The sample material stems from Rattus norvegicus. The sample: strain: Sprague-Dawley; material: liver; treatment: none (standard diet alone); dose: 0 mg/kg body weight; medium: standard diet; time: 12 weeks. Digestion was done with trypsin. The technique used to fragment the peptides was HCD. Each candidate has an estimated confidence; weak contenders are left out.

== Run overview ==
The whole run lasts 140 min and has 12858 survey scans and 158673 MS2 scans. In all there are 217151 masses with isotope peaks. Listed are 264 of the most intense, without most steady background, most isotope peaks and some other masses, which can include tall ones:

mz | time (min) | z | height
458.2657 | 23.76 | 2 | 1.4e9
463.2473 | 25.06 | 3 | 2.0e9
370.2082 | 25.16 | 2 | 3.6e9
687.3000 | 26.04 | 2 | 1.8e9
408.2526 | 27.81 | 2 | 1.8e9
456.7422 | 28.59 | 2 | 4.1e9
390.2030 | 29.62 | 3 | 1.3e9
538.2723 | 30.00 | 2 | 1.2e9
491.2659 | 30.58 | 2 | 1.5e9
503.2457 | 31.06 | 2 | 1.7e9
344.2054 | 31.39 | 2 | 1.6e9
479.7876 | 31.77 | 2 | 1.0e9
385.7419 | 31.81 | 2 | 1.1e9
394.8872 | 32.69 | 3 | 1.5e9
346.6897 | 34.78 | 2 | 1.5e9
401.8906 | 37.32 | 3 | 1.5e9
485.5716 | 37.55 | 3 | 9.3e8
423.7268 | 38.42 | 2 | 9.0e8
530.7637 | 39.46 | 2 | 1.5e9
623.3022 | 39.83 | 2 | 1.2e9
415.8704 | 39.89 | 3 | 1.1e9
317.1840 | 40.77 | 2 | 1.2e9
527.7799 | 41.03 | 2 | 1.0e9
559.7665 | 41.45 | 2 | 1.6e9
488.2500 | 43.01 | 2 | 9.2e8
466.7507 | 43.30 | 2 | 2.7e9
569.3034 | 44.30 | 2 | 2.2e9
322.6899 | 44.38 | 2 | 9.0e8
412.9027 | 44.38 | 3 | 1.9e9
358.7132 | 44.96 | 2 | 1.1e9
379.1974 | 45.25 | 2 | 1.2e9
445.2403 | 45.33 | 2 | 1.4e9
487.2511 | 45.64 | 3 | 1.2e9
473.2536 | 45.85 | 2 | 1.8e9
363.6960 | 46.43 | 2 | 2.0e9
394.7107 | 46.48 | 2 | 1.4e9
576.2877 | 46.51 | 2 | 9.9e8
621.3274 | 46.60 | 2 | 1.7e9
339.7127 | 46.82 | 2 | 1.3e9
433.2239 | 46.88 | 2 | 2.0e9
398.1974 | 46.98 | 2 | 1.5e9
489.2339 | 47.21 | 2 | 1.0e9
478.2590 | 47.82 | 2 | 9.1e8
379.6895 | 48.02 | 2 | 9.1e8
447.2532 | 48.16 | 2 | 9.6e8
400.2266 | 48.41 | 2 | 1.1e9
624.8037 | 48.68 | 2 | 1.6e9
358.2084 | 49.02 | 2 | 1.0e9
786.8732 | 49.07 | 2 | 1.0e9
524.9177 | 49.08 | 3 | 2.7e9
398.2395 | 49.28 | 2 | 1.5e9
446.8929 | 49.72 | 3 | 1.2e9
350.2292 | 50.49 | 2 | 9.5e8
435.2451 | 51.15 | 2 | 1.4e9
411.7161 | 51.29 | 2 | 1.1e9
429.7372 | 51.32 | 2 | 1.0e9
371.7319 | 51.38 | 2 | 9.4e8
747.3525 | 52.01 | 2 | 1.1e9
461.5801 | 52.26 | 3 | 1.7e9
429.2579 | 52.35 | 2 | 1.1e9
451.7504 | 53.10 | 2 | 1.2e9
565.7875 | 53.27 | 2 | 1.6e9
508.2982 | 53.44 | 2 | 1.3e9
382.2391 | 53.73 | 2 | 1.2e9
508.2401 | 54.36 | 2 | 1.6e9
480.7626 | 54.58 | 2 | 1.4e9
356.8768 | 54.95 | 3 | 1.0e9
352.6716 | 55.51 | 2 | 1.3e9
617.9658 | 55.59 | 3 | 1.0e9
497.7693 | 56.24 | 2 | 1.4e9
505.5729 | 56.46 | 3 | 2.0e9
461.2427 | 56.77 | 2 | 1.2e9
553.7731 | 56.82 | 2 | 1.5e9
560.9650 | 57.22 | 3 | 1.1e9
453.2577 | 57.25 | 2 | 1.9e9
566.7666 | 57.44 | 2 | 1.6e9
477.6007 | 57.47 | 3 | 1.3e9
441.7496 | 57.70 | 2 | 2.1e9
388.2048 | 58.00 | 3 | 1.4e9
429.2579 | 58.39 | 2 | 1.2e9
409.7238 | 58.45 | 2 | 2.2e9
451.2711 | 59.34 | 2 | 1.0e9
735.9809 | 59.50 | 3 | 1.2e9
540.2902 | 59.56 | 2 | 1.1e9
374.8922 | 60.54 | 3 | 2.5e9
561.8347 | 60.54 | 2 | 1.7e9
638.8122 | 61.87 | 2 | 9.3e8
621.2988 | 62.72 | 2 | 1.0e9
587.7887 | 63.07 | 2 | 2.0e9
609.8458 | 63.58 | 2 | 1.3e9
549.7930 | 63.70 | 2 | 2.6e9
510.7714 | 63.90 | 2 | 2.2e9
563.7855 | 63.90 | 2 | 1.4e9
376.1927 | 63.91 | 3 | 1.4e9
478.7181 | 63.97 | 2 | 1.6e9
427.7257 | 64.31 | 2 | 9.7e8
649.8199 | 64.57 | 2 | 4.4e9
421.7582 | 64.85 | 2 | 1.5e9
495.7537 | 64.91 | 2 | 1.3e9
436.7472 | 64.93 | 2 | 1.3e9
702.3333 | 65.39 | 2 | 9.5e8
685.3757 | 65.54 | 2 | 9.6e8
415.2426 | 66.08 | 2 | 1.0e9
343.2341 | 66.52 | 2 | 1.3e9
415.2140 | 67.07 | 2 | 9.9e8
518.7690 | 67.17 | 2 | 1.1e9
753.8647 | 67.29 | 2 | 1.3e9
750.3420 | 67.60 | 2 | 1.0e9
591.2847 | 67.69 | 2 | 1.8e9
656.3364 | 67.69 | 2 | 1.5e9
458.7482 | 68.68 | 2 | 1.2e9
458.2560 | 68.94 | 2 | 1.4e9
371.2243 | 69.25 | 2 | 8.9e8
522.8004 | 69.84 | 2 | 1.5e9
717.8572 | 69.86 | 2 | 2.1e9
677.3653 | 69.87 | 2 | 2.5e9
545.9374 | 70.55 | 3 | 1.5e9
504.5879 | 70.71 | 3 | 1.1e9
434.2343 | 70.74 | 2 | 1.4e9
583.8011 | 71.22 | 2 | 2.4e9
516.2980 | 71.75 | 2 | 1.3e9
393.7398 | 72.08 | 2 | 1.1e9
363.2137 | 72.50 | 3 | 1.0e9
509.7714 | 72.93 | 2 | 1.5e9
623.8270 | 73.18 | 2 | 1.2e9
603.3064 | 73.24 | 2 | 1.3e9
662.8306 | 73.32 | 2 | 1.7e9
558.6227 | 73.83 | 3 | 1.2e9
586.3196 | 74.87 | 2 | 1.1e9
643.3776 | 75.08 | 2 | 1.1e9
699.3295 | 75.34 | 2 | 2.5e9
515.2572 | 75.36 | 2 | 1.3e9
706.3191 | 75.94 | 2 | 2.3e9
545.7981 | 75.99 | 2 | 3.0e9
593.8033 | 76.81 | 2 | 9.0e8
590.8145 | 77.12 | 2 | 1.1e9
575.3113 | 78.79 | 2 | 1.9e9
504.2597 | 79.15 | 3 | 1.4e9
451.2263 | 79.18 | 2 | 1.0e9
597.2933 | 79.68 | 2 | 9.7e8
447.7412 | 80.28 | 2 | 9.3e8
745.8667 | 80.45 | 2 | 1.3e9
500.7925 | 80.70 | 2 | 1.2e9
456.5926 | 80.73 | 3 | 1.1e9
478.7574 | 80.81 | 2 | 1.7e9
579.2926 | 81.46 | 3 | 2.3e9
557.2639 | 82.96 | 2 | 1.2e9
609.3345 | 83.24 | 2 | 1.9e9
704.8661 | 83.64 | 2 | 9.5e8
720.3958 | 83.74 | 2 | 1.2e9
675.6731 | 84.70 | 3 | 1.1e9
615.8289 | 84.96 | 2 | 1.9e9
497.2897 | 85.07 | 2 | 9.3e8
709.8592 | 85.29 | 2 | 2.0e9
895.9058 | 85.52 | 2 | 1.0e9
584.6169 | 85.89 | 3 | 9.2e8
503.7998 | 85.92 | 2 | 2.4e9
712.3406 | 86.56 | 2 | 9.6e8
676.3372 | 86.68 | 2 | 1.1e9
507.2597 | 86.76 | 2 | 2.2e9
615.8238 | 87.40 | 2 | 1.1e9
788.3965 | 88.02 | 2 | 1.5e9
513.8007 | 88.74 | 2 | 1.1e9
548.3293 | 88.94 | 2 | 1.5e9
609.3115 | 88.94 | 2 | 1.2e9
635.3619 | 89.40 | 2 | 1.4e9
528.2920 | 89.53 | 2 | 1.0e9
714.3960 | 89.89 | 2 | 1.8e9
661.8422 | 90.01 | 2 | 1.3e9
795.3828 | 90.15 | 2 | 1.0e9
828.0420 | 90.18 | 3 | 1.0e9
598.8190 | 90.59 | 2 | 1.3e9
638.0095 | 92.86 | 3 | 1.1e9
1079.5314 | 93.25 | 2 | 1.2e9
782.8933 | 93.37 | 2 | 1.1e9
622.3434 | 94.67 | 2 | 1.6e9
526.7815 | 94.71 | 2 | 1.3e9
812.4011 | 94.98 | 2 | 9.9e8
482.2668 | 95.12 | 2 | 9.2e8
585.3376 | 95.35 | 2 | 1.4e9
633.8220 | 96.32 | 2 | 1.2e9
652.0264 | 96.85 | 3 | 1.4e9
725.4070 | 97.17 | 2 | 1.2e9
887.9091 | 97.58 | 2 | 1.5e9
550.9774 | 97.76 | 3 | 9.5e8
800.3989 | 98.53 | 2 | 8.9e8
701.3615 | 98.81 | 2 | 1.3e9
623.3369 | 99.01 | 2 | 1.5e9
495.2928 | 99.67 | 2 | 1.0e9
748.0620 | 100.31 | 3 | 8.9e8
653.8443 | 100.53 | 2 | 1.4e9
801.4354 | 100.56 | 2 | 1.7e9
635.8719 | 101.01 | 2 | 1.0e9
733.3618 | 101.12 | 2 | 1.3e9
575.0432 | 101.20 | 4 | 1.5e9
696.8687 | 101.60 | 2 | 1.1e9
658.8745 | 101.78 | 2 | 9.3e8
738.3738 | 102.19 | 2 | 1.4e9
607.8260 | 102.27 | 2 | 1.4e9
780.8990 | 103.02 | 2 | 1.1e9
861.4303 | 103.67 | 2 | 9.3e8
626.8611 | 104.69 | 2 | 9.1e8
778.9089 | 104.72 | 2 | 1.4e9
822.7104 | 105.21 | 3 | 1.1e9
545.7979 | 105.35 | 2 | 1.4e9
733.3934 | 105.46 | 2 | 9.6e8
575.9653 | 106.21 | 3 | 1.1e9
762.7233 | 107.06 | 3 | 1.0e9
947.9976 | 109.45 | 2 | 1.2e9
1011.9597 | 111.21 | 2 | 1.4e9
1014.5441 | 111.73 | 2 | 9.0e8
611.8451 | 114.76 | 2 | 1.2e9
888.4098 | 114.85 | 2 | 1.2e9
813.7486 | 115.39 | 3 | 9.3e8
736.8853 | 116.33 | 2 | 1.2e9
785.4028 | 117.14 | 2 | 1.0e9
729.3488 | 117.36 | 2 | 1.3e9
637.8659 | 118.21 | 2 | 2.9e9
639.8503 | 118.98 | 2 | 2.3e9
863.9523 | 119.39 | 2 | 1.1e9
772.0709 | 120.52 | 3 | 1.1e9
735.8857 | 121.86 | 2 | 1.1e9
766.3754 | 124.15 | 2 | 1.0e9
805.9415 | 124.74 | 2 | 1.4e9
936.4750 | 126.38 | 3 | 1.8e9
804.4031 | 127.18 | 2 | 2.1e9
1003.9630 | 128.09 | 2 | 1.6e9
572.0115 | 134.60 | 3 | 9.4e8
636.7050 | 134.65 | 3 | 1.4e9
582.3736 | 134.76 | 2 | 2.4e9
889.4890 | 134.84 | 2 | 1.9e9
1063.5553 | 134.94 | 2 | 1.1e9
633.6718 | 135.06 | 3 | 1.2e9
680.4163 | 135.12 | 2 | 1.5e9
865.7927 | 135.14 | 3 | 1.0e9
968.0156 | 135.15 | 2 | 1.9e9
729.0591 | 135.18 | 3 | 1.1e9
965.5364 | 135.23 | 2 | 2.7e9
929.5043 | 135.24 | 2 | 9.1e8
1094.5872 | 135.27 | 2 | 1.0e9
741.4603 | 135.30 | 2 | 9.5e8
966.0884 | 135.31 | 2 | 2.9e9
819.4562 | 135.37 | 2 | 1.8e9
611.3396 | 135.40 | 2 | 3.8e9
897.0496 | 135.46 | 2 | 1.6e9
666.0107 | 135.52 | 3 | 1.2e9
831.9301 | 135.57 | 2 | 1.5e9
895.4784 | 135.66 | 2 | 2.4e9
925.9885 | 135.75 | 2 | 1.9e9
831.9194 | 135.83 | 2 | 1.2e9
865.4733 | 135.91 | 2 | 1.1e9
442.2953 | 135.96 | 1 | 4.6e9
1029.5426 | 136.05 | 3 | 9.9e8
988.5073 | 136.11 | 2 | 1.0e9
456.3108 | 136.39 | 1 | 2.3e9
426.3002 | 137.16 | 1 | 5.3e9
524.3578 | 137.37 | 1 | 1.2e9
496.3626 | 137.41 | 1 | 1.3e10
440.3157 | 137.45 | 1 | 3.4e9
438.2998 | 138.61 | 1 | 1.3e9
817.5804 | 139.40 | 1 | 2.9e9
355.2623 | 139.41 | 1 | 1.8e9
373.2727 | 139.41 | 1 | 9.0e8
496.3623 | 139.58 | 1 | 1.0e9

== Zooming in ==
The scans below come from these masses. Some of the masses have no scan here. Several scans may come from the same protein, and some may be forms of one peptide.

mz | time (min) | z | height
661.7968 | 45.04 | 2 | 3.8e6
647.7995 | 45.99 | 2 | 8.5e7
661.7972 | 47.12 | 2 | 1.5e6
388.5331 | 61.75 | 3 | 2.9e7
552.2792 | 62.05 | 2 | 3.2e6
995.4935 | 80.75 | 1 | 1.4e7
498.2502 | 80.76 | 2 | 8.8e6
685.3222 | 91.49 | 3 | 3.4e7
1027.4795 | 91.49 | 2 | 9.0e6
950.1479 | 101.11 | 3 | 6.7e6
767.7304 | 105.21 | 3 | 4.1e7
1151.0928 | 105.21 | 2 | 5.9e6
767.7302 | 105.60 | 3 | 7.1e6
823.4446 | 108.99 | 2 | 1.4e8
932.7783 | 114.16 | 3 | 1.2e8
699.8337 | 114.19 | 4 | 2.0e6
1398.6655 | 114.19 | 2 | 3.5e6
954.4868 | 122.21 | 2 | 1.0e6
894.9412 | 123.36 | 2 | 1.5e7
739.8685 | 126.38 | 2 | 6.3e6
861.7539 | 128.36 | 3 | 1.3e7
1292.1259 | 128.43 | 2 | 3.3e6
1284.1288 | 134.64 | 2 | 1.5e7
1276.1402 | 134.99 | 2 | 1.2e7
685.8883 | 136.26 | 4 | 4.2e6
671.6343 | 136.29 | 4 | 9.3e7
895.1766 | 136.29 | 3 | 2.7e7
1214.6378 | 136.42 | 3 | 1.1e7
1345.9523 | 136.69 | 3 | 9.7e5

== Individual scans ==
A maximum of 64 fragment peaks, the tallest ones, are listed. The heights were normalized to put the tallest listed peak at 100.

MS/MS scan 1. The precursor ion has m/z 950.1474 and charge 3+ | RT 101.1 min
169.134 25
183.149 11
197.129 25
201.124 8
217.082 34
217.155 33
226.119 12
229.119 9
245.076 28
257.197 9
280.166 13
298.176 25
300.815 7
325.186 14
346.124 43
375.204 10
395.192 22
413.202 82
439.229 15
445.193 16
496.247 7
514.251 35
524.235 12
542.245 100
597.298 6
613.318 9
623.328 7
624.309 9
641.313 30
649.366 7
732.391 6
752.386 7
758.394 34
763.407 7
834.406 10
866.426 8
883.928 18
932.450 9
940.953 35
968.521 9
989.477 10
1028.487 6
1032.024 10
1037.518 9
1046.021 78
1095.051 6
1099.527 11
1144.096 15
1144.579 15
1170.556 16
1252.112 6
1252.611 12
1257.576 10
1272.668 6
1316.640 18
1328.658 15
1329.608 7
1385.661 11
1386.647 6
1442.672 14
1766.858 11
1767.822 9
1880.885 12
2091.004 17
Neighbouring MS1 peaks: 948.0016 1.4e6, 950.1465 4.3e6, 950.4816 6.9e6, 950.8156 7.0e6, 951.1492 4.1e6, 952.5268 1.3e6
Top candidate: KKPSEAEEEAASAGGPQVNPIPVTDEVV - 99%
Interpreted peaks:
542.245 → internal-PVTDE
413.202 → internal-PVTD
1046.021 → b21++
346.124 → internal-TDE
940.953 → b19++
758.394 → y7
217.155 → y2
641.313 → internal-PVTDEV
298.176 → internal-PVT
883.928 → b18++
1316.640 → b26++
2091.004 → b21
1170.556 → b11
445.193 → internal-VTDE
1144.096 → b23++
439.229 → internal-PQVN
1442.672 → b15
325.186 → internal-PQV
280.166 → internal-PVT-H2O
1880.885 → b19
1252.611 → b25++ M+1
1766.858 → b18
1385.661 → b14
1099.527 → b10
989.477 → b20++
1257.576 → b12
834.406 → b17++
932.450 → b19-NH3++
968.521 → y9
1037.518 → b21-NH3++
257.197 → b2
752.386 → b7-H2O
649.366 → internal-PQVNPI
1252.112 → b25++
1028.487 → b9

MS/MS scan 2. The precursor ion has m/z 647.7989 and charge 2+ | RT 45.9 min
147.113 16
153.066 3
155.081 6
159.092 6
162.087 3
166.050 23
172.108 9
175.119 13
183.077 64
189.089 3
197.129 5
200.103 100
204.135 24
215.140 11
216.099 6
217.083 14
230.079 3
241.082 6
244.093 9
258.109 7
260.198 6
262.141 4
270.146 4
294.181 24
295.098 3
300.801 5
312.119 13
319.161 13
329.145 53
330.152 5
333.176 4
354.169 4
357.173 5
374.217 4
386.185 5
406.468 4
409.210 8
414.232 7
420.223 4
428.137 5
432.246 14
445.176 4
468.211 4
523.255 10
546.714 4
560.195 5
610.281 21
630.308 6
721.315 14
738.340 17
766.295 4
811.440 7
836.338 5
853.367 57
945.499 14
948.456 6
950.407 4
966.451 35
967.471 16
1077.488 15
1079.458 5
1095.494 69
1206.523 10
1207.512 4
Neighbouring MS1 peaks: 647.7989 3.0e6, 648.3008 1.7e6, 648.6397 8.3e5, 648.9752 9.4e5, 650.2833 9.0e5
Top candidate: AQEIDQSNDFK - 99%
Interpreted peaks:
200.103 → b2
1095.494 → y9
183.077 → b2-NH3
853.367 → y7
329.145 → b3
966.451 → y8
294.181 → y2
610.281 → y5
738.340 → y6
147.113 → y1
1077.488 → y9-H2O
721.315 → y6-NH3
312.119 → b3-NH3
1206.523 → y10-NH3
523.255 → y4
172.108 → a2
244.093 → internal-DQ
409.210 → y3
258.109 → internal-QE
216.099 → internal-QS
357.173 → internal-IDQ
836.338 → y7-NH3
230.079 → internal-ND

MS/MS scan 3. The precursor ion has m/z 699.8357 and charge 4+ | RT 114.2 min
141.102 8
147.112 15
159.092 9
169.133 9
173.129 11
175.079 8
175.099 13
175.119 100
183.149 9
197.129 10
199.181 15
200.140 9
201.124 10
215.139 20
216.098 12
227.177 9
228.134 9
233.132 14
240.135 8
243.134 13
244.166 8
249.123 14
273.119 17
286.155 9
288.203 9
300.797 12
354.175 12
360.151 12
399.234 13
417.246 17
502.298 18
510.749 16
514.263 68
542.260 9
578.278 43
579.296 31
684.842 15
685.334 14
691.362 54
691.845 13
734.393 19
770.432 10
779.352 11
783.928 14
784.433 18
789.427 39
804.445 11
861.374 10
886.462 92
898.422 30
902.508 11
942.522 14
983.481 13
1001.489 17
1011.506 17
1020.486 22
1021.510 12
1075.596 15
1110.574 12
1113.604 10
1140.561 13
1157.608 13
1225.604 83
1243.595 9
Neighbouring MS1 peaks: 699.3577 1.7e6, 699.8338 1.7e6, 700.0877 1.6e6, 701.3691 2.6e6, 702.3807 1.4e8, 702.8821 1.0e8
Top candidate: GSNTC(+57.02)ELVFEDC(+57.02)KVPAANILSQESK - 90%
Interpreted peaks:
691.362 → y6
578.278 → y5
147.112 → y1
1157.608 → y11
360.151 → b4
804.445 → y7
861.374 → b8

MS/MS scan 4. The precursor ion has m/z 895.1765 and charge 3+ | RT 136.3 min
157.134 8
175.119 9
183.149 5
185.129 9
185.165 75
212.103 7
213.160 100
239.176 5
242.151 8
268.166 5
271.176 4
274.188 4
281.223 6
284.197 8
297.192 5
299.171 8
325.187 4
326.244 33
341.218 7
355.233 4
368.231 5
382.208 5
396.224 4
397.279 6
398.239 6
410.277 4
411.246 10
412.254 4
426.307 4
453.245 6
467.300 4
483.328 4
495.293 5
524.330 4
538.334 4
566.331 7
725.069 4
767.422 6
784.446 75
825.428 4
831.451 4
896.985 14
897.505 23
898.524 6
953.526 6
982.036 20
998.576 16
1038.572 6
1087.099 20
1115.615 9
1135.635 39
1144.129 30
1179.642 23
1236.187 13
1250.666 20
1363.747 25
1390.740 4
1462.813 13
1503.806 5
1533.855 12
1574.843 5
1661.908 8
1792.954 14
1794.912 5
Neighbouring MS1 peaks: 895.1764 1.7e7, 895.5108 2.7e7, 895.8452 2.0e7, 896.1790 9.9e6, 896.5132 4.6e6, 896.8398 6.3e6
Top candidate: LVLAGGPLGIMQAVLDHTIPYLHVR - 99%
Interpreted peaks:
213.160 → b2
784.446 → y6
185.165 → a2
1135.635 → y9
326.244 → b3
1144.129 → y21++
1363.747 → y11
1179.642 → y22++
1250.666 → y10
1087.099 → y19++
982.036 → y17++
998.576 → y8
896.985 → y15++
1792.954 → y15
1462.813 → y12
1236.187 → y23++
1533.855 → y13
411.246 → y3
1115.615 → y20++
185.129 → internal-LA
175.119 → y1
299.171 → internal-QAV
284.197 → internal-VLA
242.151 → internal-LAG
1661.908 → y14
157.134 → internal-LA-CO
341.218 → internal-VLAG
212.103 → internal-GGP
767.422 → y13++
1038.572 → y18++
953.526 → y16++
397.279 → b4
268.166 → internal-GPL
325.187 → internal-GGPL
831.451 → y14++
274.188 → y2
412.254 → internal-QAVL
524.330 → y4

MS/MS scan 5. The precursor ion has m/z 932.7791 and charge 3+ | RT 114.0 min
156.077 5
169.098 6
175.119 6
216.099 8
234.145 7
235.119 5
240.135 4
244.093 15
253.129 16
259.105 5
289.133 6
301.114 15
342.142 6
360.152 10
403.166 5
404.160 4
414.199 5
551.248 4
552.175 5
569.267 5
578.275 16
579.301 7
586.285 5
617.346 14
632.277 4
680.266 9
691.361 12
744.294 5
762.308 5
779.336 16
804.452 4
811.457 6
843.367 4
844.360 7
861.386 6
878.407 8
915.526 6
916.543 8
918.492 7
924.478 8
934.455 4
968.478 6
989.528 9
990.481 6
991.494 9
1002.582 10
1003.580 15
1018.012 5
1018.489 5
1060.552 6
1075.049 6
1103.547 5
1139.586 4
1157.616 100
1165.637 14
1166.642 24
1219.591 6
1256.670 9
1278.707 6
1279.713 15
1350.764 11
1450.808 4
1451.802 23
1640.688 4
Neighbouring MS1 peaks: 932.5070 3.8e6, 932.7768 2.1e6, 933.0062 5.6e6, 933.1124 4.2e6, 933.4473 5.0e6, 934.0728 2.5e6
The same neutral mass as scan 3, in a different charge state and at about the same time. The peaks in common include scan 3's b4, b8, y5, y6, y7 and y11.
Top candidate: GSNTC(+57.02)ELVFEDC(+57.02)KVPAANILSQESK - 99%
Interpreted peaks:
1157.616 → y11
578.275 → y5
691.361 → y6
360.152 → b4
1256.670 → y12
989.528 → y9
234.145 → y2
918.492 → y8
844.360 → b8-NH3
968.478 → y17++
1060.552 → y10
342.142 → b4-H2O
861.386 → b8
762.308 → b7
403.166 → internal-C(+57.02)EL
1018.012 → y18++
552.175 → internal-FEDC(+57.02)
744.294 → b7-H2O
259.105 → b3
404.160 → internal-DC(+57.02)K
240.135 → internal-PAA
843.367 → b8-H2O
804.452 → y7
Apparently also in the isolation window: NEGITALYSGLKPTMIR/2 at m/z 932.50, with y1 175.119, b2 244.093, b3 301.114, b4 414.199, b6 586.285, y5 617.346, y9 1002.582, y10 1165.637, y13 1450.808

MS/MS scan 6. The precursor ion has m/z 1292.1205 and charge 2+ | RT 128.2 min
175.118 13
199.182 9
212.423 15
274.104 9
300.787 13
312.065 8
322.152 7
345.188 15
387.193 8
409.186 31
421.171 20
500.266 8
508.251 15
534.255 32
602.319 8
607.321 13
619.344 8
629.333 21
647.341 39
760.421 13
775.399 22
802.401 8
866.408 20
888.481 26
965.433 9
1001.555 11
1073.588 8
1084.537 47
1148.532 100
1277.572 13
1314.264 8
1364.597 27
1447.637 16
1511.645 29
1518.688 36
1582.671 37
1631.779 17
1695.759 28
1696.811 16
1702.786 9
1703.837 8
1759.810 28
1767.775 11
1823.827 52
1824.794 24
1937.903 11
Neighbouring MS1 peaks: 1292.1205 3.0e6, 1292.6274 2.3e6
Top candidate: LISGEFIGALAM(+15.99)SEPNAGSDVVSM(+15.99)R - 99%
Interpreted peaks:
1148.532 → y11
1823.827 → y18
1084.537 → y11-CH4SO
647.341 → b6
1582.671 → y15
1518.688 → y15-CH4SO
409.186 → y3
1511.645 → y14
1695.759 → y16
1759.810 → y18-CH4SO
1364.597 → y13
888.481 → b9
629.333 → b6-H2O
866.408 → y8
421.171 → internal-SGEF
1447.637 → y14-CH4SO
508.251 → y4
345.188 → y3-CH4SO
175.118 → y1
1277.572 → y12
607.321 → y5
760.421 → b7
1001.555 → b10
274.104 → internal-SGE
199.182 → a2
500.266 → b5
619.344 → a6
802.401 → y8-CH4SO
322.152 → y2

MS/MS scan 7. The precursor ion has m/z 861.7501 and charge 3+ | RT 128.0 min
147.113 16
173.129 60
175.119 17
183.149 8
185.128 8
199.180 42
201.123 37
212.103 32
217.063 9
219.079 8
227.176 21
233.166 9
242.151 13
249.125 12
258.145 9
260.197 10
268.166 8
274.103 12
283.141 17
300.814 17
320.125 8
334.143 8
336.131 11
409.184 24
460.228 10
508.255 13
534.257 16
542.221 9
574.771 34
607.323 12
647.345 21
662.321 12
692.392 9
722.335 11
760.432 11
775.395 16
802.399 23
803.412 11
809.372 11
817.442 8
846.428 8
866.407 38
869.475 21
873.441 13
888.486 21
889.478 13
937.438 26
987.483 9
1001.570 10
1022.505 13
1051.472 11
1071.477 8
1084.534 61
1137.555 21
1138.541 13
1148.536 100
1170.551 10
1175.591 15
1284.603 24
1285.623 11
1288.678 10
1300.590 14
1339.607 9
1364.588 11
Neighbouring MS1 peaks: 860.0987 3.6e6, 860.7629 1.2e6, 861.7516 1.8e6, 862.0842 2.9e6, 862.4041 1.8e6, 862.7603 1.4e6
The same neutral mass as scan 6, at another charge and at about the same time. Recurring here: that scan's b10, y1, y3, y4, y5, y8, y11 and y13.
Top candidate: LISGEFIGALAM(+15.99)SEPNAGSDVVSM(+15.99)R - 99%
Interpreted peaks:
1148.536 → y11
1084.534 → y11-CH4SO
199.180 → a2
866.407 → y8
574.771 → y11++
937.438 → y9
409.184 → y3
227.176 → b2
888.486 → b9
647.345 → b6
283.141 → internal-PNA
175.119 → y1
508.255 → y4
242.151 → internal-IGA
873.441 → y9-CH4SO
607.323 → y5
274.103 → internal-SGE
760.432 → b7
1364.588 → y13
809.372 → y7
1051.472 → y10
1170.551 → y23-NH3++
1001.570 → b10
1288.678 → b13-H2O
258.145 → internal-ISG
542.221 → internal-PNAGSD
987.483 → y10-CH4SO
817.442 → b8
334.143 → internal-VSM(+15.99)

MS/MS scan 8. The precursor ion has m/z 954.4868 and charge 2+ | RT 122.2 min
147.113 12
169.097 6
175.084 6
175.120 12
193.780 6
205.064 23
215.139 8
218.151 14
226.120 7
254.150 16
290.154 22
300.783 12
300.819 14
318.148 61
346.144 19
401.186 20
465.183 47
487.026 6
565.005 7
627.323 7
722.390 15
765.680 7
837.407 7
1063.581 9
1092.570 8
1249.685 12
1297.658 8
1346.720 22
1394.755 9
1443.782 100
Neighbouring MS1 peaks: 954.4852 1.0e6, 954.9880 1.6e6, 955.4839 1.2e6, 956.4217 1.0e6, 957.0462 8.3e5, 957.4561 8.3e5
Top candidate: M(+15.99)GLM(+15.99)PPGTQVEQLLYAK - 90%
Interpreted peaks:
1443.782 → y13
318.148 → b3
465.183 → b4
205.064 → b2
290.154 → a3
1346.720 → y12
401.186 → b4-CH4SO
254.150 → b3-CH4SO
722.390 → y13++
218.151 → y2
147.113 → y1
1249.685 → y11

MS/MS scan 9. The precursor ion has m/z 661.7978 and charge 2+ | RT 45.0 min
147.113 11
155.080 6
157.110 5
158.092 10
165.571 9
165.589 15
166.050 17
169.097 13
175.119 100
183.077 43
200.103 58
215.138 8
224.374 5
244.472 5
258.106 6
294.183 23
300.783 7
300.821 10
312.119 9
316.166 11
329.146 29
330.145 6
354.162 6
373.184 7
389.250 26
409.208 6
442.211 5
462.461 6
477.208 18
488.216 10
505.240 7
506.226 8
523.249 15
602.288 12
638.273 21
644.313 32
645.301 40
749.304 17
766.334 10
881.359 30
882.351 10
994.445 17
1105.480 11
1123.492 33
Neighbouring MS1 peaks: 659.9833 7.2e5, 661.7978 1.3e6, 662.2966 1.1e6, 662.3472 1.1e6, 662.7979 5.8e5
Against scan 2, this peptide measures about 28.00 Da heavier. Recurring here: that scan's b2, b3, y1, y2, y3 and y4. Moved by the same mass: scan 2's y5 to 638.273, y6 to 766.334, y7 to 881.359, y8 to 994.445, y9 to 1123.492.
Top candidate: AQEIDQS(+27.99)NDFK - 90%
Interpreted peaks:
200.103 → b2
183.077 → b2-NH3
1123.492 → y9
881.359 → y7
329.146 → b3
294.183 → y2
638.273 → y5
994.445 → y8
749.304 → y6-NH3
523.249 → y4
147.113 → y1
1105.480 → y9-H2O
766.334 → y6
312.119 → b3-NH3
506.226 → y4-NH3
505.240 → y4-H2O
409.208 → y3

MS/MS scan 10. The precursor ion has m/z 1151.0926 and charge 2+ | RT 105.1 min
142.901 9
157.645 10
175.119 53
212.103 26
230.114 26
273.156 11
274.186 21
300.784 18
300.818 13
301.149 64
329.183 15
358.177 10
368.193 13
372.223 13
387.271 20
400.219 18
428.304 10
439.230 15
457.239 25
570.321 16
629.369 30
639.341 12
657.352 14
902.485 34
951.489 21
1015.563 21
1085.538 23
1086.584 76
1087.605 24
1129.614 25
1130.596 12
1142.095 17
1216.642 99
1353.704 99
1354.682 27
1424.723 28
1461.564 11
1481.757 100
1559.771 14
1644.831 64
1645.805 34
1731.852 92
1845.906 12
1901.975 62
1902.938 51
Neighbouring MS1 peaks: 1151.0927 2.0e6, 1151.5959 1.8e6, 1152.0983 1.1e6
Top candidate: ASAAVGLSYGAHSNLC(+57.02)INQIVR - 99%
Interpreted peaks:
1481.757 → y13
1216.642 → y10
1353.704 → y11
1731.852 → y15
1644.831 → y14
301.149 → b4
1901.975 → y17
175.119 → y1
902.485 → y7
629.369 → y5
1424.723 → y12
212.103 → b3-H2O
230.114 → b3
457.239 → b6
1129.614 → y9
1085.538 → b12
951.489 → y17++
1015.563 → y8
274.186 → y2
387.271 → y3
400.219 → b5
1142.095 → precursor-H2O++
570.321 → b7
439.230 → b6-H2O
329.183 → internal-SAAV
657.352 → b8
372.223 → a5
639.341 → b8-H2O
273.156 → a4

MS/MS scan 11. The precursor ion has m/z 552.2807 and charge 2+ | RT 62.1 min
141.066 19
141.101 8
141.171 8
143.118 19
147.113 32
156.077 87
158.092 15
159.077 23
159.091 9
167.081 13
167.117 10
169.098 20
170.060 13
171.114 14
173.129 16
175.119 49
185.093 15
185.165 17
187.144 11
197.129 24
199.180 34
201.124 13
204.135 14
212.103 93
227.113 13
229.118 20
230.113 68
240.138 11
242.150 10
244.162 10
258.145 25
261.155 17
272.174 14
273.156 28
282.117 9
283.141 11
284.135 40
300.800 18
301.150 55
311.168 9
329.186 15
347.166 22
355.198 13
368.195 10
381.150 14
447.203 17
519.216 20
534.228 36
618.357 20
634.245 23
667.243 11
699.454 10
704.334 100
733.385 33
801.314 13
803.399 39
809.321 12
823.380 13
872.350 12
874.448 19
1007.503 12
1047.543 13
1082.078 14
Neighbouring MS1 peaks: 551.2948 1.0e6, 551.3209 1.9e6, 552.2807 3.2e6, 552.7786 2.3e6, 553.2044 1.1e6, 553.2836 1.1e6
Relative to scan 10, this peptide measures about 1197.62 Da lighter. The peaks in common include that scan's b3 and b4. Moved by the same mass: scan 10's y11 to 156.077 (y1 here), y13 to 284.135 (y3 here), y14 to 447.203 (y4 here), y15 to 534.228 (y5 here).
Top candidate: ASAAVGLSYGAH - 99%
Interpreted peaks:
704.334 → y7
212.103 → b3-H2O
156.077 → y1
230.113 → b3
301.150 → b4
284.135 → y3
803.399 → y8
534.228 → y5
273.156 → a4
258.145 → internal-GLS
159.077 → b2
874.448 → y9
143.118 → internal-AV-CO
141.066 → b2-H2O
447.203 → y4
173.129 → internal-LS-CO
171.114 → internal-AV
201.124 → internal-LS
227.113 → y2
283.141 → b4-H2O
242.150 → internal-AAV

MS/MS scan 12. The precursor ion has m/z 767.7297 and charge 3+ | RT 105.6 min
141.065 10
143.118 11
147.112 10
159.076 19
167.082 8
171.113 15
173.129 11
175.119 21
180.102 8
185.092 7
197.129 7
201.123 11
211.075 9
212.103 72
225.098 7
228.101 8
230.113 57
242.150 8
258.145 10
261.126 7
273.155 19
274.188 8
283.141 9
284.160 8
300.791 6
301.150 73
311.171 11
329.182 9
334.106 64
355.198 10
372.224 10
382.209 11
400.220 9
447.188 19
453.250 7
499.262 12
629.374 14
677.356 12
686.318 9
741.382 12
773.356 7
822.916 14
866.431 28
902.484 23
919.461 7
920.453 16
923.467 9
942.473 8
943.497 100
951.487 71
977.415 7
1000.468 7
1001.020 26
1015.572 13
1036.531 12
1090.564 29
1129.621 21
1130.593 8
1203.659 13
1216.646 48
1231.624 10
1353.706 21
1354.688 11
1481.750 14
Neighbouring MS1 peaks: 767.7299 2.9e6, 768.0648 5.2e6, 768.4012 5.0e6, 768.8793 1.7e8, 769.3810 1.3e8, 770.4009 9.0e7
The same neutral mass as scan 10, at another charge and at about the same time. Recurring here: that scan's y5, y7, y8, y9, y10, y11, y13 and y17++.
Top candidate: ASAAVGLSYGAHSNLC(+57.02)INQIVR - 99%
Interpreted peaks:
301.150 → b4
212.103 → b3-H2O
951.487 → y17++
230.113 → b3
1216.646 → y10
866.431 → y15++
1001.020 → y18++
902.484 → y7
1353.706 → y11
1129.621 → y9
175.119 → y1
273.155 → a4
159.076 → b2
171.113 → internal-AV
1481.750 → y13
629.374 → y5
822.916 → y14++
1015.572 → y8
677.356 → y11++
741.382 → y13++
1036.531 → y19++
143.118 → internal-AV-CO
201.123 → internal-LS
382.209 → b5-H2O
173.129 → internal-LS-CO
372.224 → a5
258.145 → internal-GLS
141.065 → b2-H2O
400.220 → b5
283.141 → b4-H2O
329.182 → internal-SAAV
942.473 → y17-H2O++
242.150 → internal-QI
274.188 → y2
225.098 → internal-HS

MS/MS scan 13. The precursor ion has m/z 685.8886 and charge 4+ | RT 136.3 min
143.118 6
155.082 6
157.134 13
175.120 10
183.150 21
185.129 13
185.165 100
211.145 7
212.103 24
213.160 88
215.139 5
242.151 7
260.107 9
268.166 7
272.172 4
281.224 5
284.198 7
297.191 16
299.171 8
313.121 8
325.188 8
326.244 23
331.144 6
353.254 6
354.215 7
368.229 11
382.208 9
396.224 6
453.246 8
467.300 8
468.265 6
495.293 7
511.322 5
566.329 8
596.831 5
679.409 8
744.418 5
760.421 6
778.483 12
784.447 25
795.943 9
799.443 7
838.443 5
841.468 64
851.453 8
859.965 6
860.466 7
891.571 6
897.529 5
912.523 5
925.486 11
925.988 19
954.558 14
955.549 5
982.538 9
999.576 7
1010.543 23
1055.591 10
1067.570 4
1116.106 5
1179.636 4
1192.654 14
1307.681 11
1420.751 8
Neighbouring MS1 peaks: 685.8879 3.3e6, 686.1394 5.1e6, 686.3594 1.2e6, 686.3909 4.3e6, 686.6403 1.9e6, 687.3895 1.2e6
Relative to scan 4, the neutral mass is about 57.02 Da heavier. The peaks in common include that scan's b2, b3 and y1. Moved by the same mass: scan 4's y3 to 468.265, y6 to 841.468, y8 to 1055.591, y9 to 1192.654, y10 to 1307.681.
Top candidate: LVLAGGPLGIMQAVLDHTIPYLH(+57.02)VR - 75%
Interpreted peaks:
185.165 → a2
213.160 → b2
841.468 → y6
212.103 → internal-GGP
1010.543 → y17++
326.244 → b3
183.150 → internal-PL-CO
925.988 → y15++ M+1
954.558 → y7
1192.654 → y9
185.129 → internal-LA
157.134 → internal-LA-CO
778.483 → b9
925.486 → y15++
1307.681 → y10
175.120 → y1
1055.591 → y8
260.107 → internal-MQ
795.943 → y13++
299.171 → internal-QAV
1420.751 → y11
325.188 → internal-GGPL
851.453 → y14-NH3++
268.166 → internal-GPL
211.145 → internal-PL
284.198 → internal-VLA
860.466 → y14++ M+1
242.151 → internal-LAG
155.082 → internal-GP
468.265 → y3
760.421 → y12++
891.571 → b10
859.965 → y14++
331.144 → internal-MQA
215.139 → internal-TI
511.322 → b6
744.418 → y5
596.831 → y9++

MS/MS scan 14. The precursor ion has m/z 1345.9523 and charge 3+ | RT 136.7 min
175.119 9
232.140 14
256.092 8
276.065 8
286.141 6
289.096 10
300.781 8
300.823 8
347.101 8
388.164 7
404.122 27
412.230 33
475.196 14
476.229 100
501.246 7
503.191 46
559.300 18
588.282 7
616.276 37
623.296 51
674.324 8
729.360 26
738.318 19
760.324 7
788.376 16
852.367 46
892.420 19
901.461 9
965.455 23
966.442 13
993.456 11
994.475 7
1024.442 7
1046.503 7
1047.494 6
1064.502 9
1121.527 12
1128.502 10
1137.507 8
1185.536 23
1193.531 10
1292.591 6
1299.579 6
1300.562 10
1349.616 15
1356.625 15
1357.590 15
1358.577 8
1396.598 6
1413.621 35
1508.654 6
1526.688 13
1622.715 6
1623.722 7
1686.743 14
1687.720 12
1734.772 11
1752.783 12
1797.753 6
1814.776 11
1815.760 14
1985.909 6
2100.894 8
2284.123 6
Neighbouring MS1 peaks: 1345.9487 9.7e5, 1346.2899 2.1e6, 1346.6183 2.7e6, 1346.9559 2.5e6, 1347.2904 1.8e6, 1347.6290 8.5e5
Top candidate: DC(+57.02)AGVILYTAEC(+57.02)ATQVALDGIQC(+57.02)LGGNGYINDFPM(+15.99)GR - 99%
Interpreted peaks:
476.229 → y4
623.296 → y5
503.191 → b5
852.367 → y7
616.276 → b6
1413.621 → y13
412.230 → y4-CH4SO
404.122 → b4
729.360 → b7
965.455 → y8
1185.536 → y10
738.318 → y6
892.420 → b8
559.300 → y5-CH4SO
1349.616 → y13-CH4SO
232.140 → y2
1686.743 → y15
475.196 → a5
1526.688 → y14
1752.783 → b16
1814.776 → y16
1734.772 → b16-H2O
289.096 → internal-QC(+57.02)
1128.502 → y9
1064.502 → b10
175.119 → y1
276.065 → b2
674.324 → y6-CH4SO
347.101 → b3
1046.503 → b10-H2O
588.282 → a6
388.164 → internal-C(+57.02)AGV
1797.753 → y16-NH3
1299.579 → y11
1396.598 → y13-NH3
286.141 → internal-LDG

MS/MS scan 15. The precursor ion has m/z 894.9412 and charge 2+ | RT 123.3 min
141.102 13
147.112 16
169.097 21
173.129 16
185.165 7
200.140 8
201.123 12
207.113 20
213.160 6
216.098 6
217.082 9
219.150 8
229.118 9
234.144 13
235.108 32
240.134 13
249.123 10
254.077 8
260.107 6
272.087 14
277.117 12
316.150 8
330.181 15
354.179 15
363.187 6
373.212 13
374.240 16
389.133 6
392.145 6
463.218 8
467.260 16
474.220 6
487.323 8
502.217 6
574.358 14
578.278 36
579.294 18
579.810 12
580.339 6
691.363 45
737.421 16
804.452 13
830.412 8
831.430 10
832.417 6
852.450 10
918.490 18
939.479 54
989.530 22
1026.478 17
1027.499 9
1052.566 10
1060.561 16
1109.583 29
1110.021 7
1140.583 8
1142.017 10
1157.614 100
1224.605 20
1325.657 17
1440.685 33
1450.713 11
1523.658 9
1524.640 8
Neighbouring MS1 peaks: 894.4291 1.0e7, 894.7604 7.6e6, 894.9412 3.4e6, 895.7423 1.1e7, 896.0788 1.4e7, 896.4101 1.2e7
Relative to scan 3, the neutral mass is about 1007.45 Da lighter. Shared peaks include that scan's y1, y5, y6, y7 and y11.
Top candidate: EDC(+57.02)KVPAANILSQESK - 99%
Interpreted peaks:
1157.614 → y11
691.363 → y6
578.278 → y5
989.530 → y9
918.490 → y8
147.112 → y1
1060.561 → y10
467.260 → internal-PAANI
354.179 → internal-PAAN
804.452 → y7
234.144 → y2
240.134 → internal-PAA
217.082 → a2
830.412 → y15++
1140.583 → y11-NH3
474.220 → y4-NH3
363.187 → y3

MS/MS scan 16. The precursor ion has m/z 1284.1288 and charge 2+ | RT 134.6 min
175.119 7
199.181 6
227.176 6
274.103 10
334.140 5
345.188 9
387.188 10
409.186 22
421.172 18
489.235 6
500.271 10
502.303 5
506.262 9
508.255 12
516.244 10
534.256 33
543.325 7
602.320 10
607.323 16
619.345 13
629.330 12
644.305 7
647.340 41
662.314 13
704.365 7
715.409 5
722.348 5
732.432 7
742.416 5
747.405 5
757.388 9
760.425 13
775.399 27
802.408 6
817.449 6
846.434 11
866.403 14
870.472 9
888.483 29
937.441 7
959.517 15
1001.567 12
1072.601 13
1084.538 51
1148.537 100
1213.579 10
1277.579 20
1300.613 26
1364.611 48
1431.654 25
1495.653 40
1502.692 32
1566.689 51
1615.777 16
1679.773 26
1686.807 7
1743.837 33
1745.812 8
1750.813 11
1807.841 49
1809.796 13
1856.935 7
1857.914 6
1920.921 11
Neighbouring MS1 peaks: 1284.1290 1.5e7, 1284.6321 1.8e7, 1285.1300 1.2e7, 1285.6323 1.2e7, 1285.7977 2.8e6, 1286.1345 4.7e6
Relative to scan 6, this peptide measures about 15.98 Da lighter. Shared peaks include that scan's y1, y3, y4, y5, y8, y11, y12 and y13. Shifted by that mass: that scan's y14 to 1495.653, y15 to 1566.689, y16 to 1679.773, y18 to 1807.841.
Top candidate: LISGEFIGALAMSEPNAGSDVVSM(+15.99)R - 99%
Interpreted peaks:
1148.537 → y11
1084.538 → y11-CH4SO
1566.689 → y15
1807.841 → y18
1364.611 → y13
647.340 → b6
1495.653 → y14
1743.837 → y18-CH4SO
1502.692 → y15-CH4SO
888.483 → b9
1679.773 → y16
1300.613 → y13-CH4SO
1431.654 → y14-CH4SO
409.186 → y3
1277.579 → y12
421.172 → internal-SGEF
1615.777 → y16-CH4SO
607.323 → y5
866.403 → y8
760.425 → b7
1072.601 → b11
619.345 → a6
629.330 → b6-H2O
1001.567 → b10
508.255 → y4
1750.813 → y17
1920.921 → y19
1213.579 → y12-CH4SO
387.188 → internal-ISGE
274.103 → internal-SGE
500.271 → b5
345.188 → y3-CH4SO
870.472 → b9-H2O
1686.807 → y17-CH4SO
937.441 → y9
543.325 → y5-CH4SO
175.119 → y1
732.432 → a7
802.408 → y8-CH4SO
817.449 → b8
199.181 → a2
227.176 → b2
334.140 → internal-GEF
742.416 → b7-H2O
722.348 → y6

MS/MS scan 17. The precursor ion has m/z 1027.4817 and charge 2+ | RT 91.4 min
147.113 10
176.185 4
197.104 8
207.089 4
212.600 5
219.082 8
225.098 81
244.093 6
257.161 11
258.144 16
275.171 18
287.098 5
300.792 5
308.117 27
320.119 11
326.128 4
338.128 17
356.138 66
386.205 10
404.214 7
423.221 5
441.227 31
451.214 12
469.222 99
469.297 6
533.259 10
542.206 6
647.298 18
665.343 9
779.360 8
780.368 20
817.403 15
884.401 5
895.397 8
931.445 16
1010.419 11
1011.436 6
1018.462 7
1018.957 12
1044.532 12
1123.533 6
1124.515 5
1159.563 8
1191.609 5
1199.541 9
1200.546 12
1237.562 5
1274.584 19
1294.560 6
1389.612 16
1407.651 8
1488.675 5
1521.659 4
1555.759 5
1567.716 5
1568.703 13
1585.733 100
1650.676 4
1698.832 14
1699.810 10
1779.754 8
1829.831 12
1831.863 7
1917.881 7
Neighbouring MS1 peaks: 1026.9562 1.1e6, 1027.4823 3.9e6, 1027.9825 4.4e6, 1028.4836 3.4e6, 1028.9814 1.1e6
Top candidate: HSMLPVDDDINGLNEEQK - 99%
Interpreted peaks:
1585.733 → y14
469.222 → b4
225.098 → b2
356.138 → b3
441.227 → a4
780.368 → b7
1274.584 → y11
275.171 → y2
647.298 → y5
338.128 → b3-H2O
1389.612 → y12
258.144 → y2-NH3
931.445 → y8
817.403 → y7
1698.832 → y15
1568.703 → y14-NH3
1044.532 → y9
451.214 → b4-H2O
1018.957 → precursor-NH3++
1010.419 → b9
257.161 → y2-H2O
147.113 → y1
533.259 → y4
386.205 → y3-H2O
665.343 → b6
1407.651 → b13
219.082 → internal-SM
1159.563 → y10
197.104 → a2
895.397 → b8
404.214 → y3
1018.462 → precursor-H2O++
542.206 → internal-PVDDD
1294.560 → b12
244.093 → internal-NE
1237.562 → b11
1567.716 → y14-H2O
1488.675 → y13
207.089 → b2-H2O

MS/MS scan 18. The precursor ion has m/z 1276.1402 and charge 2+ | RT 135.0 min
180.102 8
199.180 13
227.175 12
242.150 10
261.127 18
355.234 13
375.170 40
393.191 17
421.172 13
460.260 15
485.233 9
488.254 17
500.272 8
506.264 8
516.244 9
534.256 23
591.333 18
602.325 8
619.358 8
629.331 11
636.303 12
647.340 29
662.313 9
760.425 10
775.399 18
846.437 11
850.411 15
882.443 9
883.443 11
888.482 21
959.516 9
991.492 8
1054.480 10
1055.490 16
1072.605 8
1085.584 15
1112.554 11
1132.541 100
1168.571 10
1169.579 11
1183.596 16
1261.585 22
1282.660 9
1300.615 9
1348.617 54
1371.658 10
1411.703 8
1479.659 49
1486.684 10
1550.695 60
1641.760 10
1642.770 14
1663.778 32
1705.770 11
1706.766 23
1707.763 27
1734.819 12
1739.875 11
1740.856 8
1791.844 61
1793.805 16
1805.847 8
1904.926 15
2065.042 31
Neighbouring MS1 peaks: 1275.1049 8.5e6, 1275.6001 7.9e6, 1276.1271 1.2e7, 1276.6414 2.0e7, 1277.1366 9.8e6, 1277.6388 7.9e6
Against scan 16, this peptide measures about 15.98 Da lighter. The peaks in common include scan 16's b2, b5, b6, b7, b9 and b11. Moved by the same mass: scan 16's y5 to 591.333, y8 to 850.411, y11 to 1132.541, y12 to 1261.585, y13 to 1348.617.
Top candidate: LISGEFIGALAMSEPNAGSDVVSMR - 90%
Interpreted peaks:
1132.541 → y11
1791.844 → y18
1550.695 → y15
1348.617 → y13
1479.659 → y14
1663.778 → y16
647.340 → b6
1261.585 → y12
888.482 → b9
591.333 → y5
393.191 → y3
1904.926 → y19
850.411 → y8
199.180 → a2
355.234 → internal-IGAL
421.172 → internal-SGEF
227.175 → b2
1734.819 → y17
629.331 → b6-H2O
760.425 → b7
242.150 → internal-IGA
1072.605 → b11
500.272 → b5
1740.856 → b18-H2O

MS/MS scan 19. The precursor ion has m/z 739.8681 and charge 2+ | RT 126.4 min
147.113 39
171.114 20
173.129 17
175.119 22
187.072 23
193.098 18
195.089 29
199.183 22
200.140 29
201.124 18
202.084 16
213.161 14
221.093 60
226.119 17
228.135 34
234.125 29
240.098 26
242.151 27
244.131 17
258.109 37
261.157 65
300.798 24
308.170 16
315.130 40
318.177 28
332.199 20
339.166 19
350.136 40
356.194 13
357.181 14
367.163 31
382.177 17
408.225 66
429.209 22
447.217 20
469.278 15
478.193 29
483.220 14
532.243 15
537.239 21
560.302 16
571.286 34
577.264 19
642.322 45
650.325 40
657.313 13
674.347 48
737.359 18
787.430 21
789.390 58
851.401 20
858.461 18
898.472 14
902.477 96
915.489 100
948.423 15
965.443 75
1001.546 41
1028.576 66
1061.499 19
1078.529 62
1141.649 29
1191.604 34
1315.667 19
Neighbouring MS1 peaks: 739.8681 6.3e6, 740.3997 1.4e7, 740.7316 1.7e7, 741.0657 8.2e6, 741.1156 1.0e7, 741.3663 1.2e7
Top candidate: YGEQVLFAYFNK - 99%
Interpreted peaks:
902.477 → y7
408.225 → y3
261.157 → y2
221.093 → b2
789.390 → y6
642.322 → y5
1001.546 → y8
350.136 → b3
315.130 → internal-GEQ
147.113 → y1
571.286 → y4
478.193 → b4
332.199 → internal-LFA
1315.667 → y11
577.264 → b5
193.098 → a2
244.131 → y2-NH3
382.177 → internal-FAY
Apparently also in the isolation window: GHLDNISNNLLIGAINIENGK/3 at m/z 740.40, with b2 195.089, b3 308.170, y3 318.177, y4 447.217, b5 537.239, y5 560.302, b6 650.325, y6 674.347, b7 737.359, y7 787.430, b8 851.401, y9 915.489, b9 965.443, y10 1028.576, b10 1078.529, b11 1191.604

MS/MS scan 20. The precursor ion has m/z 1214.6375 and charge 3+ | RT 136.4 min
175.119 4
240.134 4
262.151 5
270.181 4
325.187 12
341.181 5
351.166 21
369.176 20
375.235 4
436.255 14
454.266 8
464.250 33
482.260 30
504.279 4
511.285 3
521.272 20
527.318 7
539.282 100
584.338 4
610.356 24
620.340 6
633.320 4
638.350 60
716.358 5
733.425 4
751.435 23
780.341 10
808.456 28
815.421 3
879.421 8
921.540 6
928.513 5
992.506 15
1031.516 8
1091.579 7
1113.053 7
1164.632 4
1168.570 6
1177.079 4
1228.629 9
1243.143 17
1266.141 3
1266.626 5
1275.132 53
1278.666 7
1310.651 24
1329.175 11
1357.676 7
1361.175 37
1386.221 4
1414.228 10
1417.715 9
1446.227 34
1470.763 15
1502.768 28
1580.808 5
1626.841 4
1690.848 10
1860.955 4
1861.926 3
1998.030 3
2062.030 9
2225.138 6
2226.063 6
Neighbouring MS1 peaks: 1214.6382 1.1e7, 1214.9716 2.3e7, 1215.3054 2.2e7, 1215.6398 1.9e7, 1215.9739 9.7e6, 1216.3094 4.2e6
Top candidate: (-17.03)-QLGSLGVLGITAPVQYGGSGLGYLEHVLVM(+15.99)EEISR - 99%
Interpreted peaks:
539.282 → b6
638.350 → b7
1275.132 → y23++
1361.175 → y25++
1446.227 → y27++
464.250 → b5-H2O
482.260 → b5
808.456 → b9
1502.768 → y28++
1310.651 → y24++
610.356 → a7
751.435 → b8
351.166 → b4-H2O
521.272 → b6-H2O
369.176 → b4
1243.143 → y23-CH4SO++
1470.763 → y12
992.506 → y8
325.187 → internal-PVQ
1329.175 → y25-CH4SO++
1414.228 → y27-CH4SO++
1690.848 → y14
2062.030 → y19
1417.715 → y26++
1228.629 → y10
879.421 → y7
454.266 → a5
1031.516 → y19++
1357.676 → y11
1091.579 → y9
1113.053 → y20++
921.540 → b10
620.340 → b7-H2O
1168.570 → y21-NH3++
716.358 → y6-CH4SO
1580.808 → y30++
1266.626 → y23-NH3++
928.513 → y8-CH4SO
262.151 → y2
341.181 → a4
175.119 → y1
1177.079 → y21++
1860.955 → y16
1164.632 → y10-CH4SO
633.320 → y5
504.279 → y4
270.181 → internal-LGV
375.235 → y3
733.425 → b8-H2O
1626.841 → y14-CH4SO
1998.030 → y19-CH4SO
511.285 → a6
1266.141 → y23-H2O++
815.421 → y7-CH4SO

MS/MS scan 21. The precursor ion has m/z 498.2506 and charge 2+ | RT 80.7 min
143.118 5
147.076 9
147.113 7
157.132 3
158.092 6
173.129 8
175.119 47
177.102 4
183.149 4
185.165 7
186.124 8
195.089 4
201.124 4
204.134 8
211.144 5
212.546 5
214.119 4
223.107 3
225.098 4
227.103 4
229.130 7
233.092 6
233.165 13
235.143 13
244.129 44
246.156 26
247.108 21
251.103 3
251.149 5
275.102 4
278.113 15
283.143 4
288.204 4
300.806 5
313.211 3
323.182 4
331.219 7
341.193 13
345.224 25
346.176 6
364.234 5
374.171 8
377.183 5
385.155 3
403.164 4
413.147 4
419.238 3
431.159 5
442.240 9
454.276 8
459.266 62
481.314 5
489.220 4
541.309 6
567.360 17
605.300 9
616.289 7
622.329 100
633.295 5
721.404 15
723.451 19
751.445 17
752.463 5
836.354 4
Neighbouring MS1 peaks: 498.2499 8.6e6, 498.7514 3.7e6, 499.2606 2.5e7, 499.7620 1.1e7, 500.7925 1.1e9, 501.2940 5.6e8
Top candidate: (-17.03)-QYVYNVAR - 99%
Interpreted peaks:
622.329 → y5
459.266 → y4
175.119 → y1
246.156 → y2
345.224 → y3
247.108 → a2
721.404 → y6
278.113 → internal-YN
605.300 → y5-NH3
442.240 → y4-NH3
374.171 → b3
186.124 → internal-NV-CO
229.130 → y2-NH3
158.092 → y1-NH3
346.176 → a3
377.183 → internal-VYN
214.119 → internal-NV
275.102 → b2

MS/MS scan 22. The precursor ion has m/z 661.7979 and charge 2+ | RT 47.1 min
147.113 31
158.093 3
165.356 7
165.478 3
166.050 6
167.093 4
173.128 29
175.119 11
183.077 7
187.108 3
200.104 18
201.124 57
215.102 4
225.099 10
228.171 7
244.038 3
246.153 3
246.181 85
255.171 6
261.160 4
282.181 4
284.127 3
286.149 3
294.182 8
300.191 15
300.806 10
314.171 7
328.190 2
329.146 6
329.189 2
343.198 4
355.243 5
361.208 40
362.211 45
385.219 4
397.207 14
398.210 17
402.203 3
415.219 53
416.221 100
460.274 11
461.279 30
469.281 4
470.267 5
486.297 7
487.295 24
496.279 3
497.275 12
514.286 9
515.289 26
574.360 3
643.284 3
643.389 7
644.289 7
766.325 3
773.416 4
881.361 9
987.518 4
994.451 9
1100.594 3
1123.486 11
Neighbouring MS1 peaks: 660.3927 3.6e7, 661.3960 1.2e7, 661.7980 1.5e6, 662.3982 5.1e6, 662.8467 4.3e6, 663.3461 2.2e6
Top candidate: AQEIDQS(+27.99)NDFK - 35%
Interpreted peaks:
147.113 → y1
200.104 → b2
1123.486 → y9
994.451 → y8
881.361 → y7
294.182 → y2
183.077 → b2-NH3
329.146 → b3
766.325 → y6

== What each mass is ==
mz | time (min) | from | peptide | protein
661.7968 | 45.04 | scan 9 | AQEIDQS(+27.99)NDFK | Ivd
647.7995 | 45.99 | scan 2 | AQEIDQSNDFK | Ivd
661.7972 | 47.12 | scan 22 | AQEIDQS(+27.99)NDFK (only a guess) | Ivd, if the peptide is right
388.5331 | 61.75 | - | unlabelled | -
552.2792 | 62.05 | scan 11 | ASAAVGLSYGAH | Ivd
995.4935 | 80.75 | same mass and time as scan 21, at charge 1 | (-17.03)-QYVYNVAR | Ivd
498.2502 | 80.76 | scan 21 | (-17.03)-QYVYNVAR | Ivd
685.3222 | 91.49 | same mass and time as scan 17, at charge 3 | HSMLPVDDDINGLNEEQK | Ivd
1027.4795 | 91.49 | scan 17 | HSMLPVDDDINGLNEEQK | Ivd
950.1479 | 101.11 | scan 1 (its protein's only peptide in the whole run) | KKPSEAEEEAASAGGPQVNPIPVTDEVV | Cyba (rests on one peptide)
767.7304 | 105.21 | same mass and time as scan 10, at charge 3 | ASAAVGLSYGAHSNLC(+57.02)INQIVR | Ivd
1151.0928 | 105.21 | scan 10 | ASAAVGLSYGAHSNLC(+57.02)INQIVR | Ivd
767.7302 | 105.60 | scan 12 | ASAAVGLSYGAHSNLC(+57.02)INQIVR | Ivd
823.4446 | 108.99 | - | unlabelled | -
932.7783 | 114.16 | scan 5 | GSNTC(+57.02)ELVFEDC(+57.02)KVPAANILSQESK | Ivd
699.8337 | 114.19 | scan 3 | GSNTC(+57.02)ELVFEDC(+57.02)KVPAANILSQESK | Ivd
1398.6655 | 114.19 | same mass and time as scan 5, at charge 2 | GSNTC(+57.02)ELVFEDC(+57.02)KVPAANILSQESK | Ivd
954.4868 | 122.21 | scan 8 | M(+15.99)GLM(+15.99)PPGTQVEQLLYAK | Sfxn2
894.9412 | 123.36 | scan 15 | EDC(+57.02)KVPAANILSQESK | Ivd
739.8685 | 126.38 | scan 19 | YGEQVLFAYFNK | Sfxn2
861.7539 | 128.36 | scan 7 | LISGEFIGALAM(+15.99)SEPNAGSDVVSM(+15.99)R | Ivd
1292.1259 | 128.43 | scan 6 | LISGEFIGALAM(+15.99)SEPNAGSDVVSM(+15.99)R | Ivd
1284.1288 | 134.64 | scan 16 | LISGEFIGALAMSEPNAGSDVVSM(+15.99)R | Ivd
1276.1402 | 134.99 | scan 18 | LISGEFIGALAMSEPNAGSDVVSMR | Ivd
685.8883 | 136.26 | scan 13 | LVLAGGPLGIMQAVLDHTIPYLH(+57.02)VR (uncertain) | Ivd, if the peptide is right
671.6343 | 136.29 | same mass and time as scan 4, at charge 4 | LVLAGGPLGIMQAVLDHTIPYLHVR | Ivd
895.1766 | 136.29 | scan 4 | LVLAGGPLGIMQAVLDHTIPYLHVR | Ivd
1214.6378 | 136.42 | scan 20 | (-17.03)-QLGSLGVLGITAPVQYGGSGLGYLEHVLVM(+15.99)EEISR | Ivd
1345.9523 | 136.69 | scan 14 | DC(+57.02)AGVILYTAEC(+57.02)ATQVALDGIQC(+57.02)LGGNGYINDFPM(+15.99)GR | Ivd

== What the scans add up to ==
- Scans 2, 3, 4, 5, 6, 7, 9, 10, 11, 12, 14, 15, 16, 17, 18, 20 and 21: 11 peptides of Isovaleryl-CoA dehydrogenase, mitochondrial (Ivd, P12007). These scans cover residues 31-48, 66-76, 84-140, 154-178, 248-272, 286-310, 339-346 and 357-393 of its 424 residues. Scans 13 and 22 may belong here too.
- Scans 8 and 19: 2 peptides of Sidoreflexin (Sfxn2, A6JHN0). These scans cover residues 55-71 and 309-320 of its 322 residues.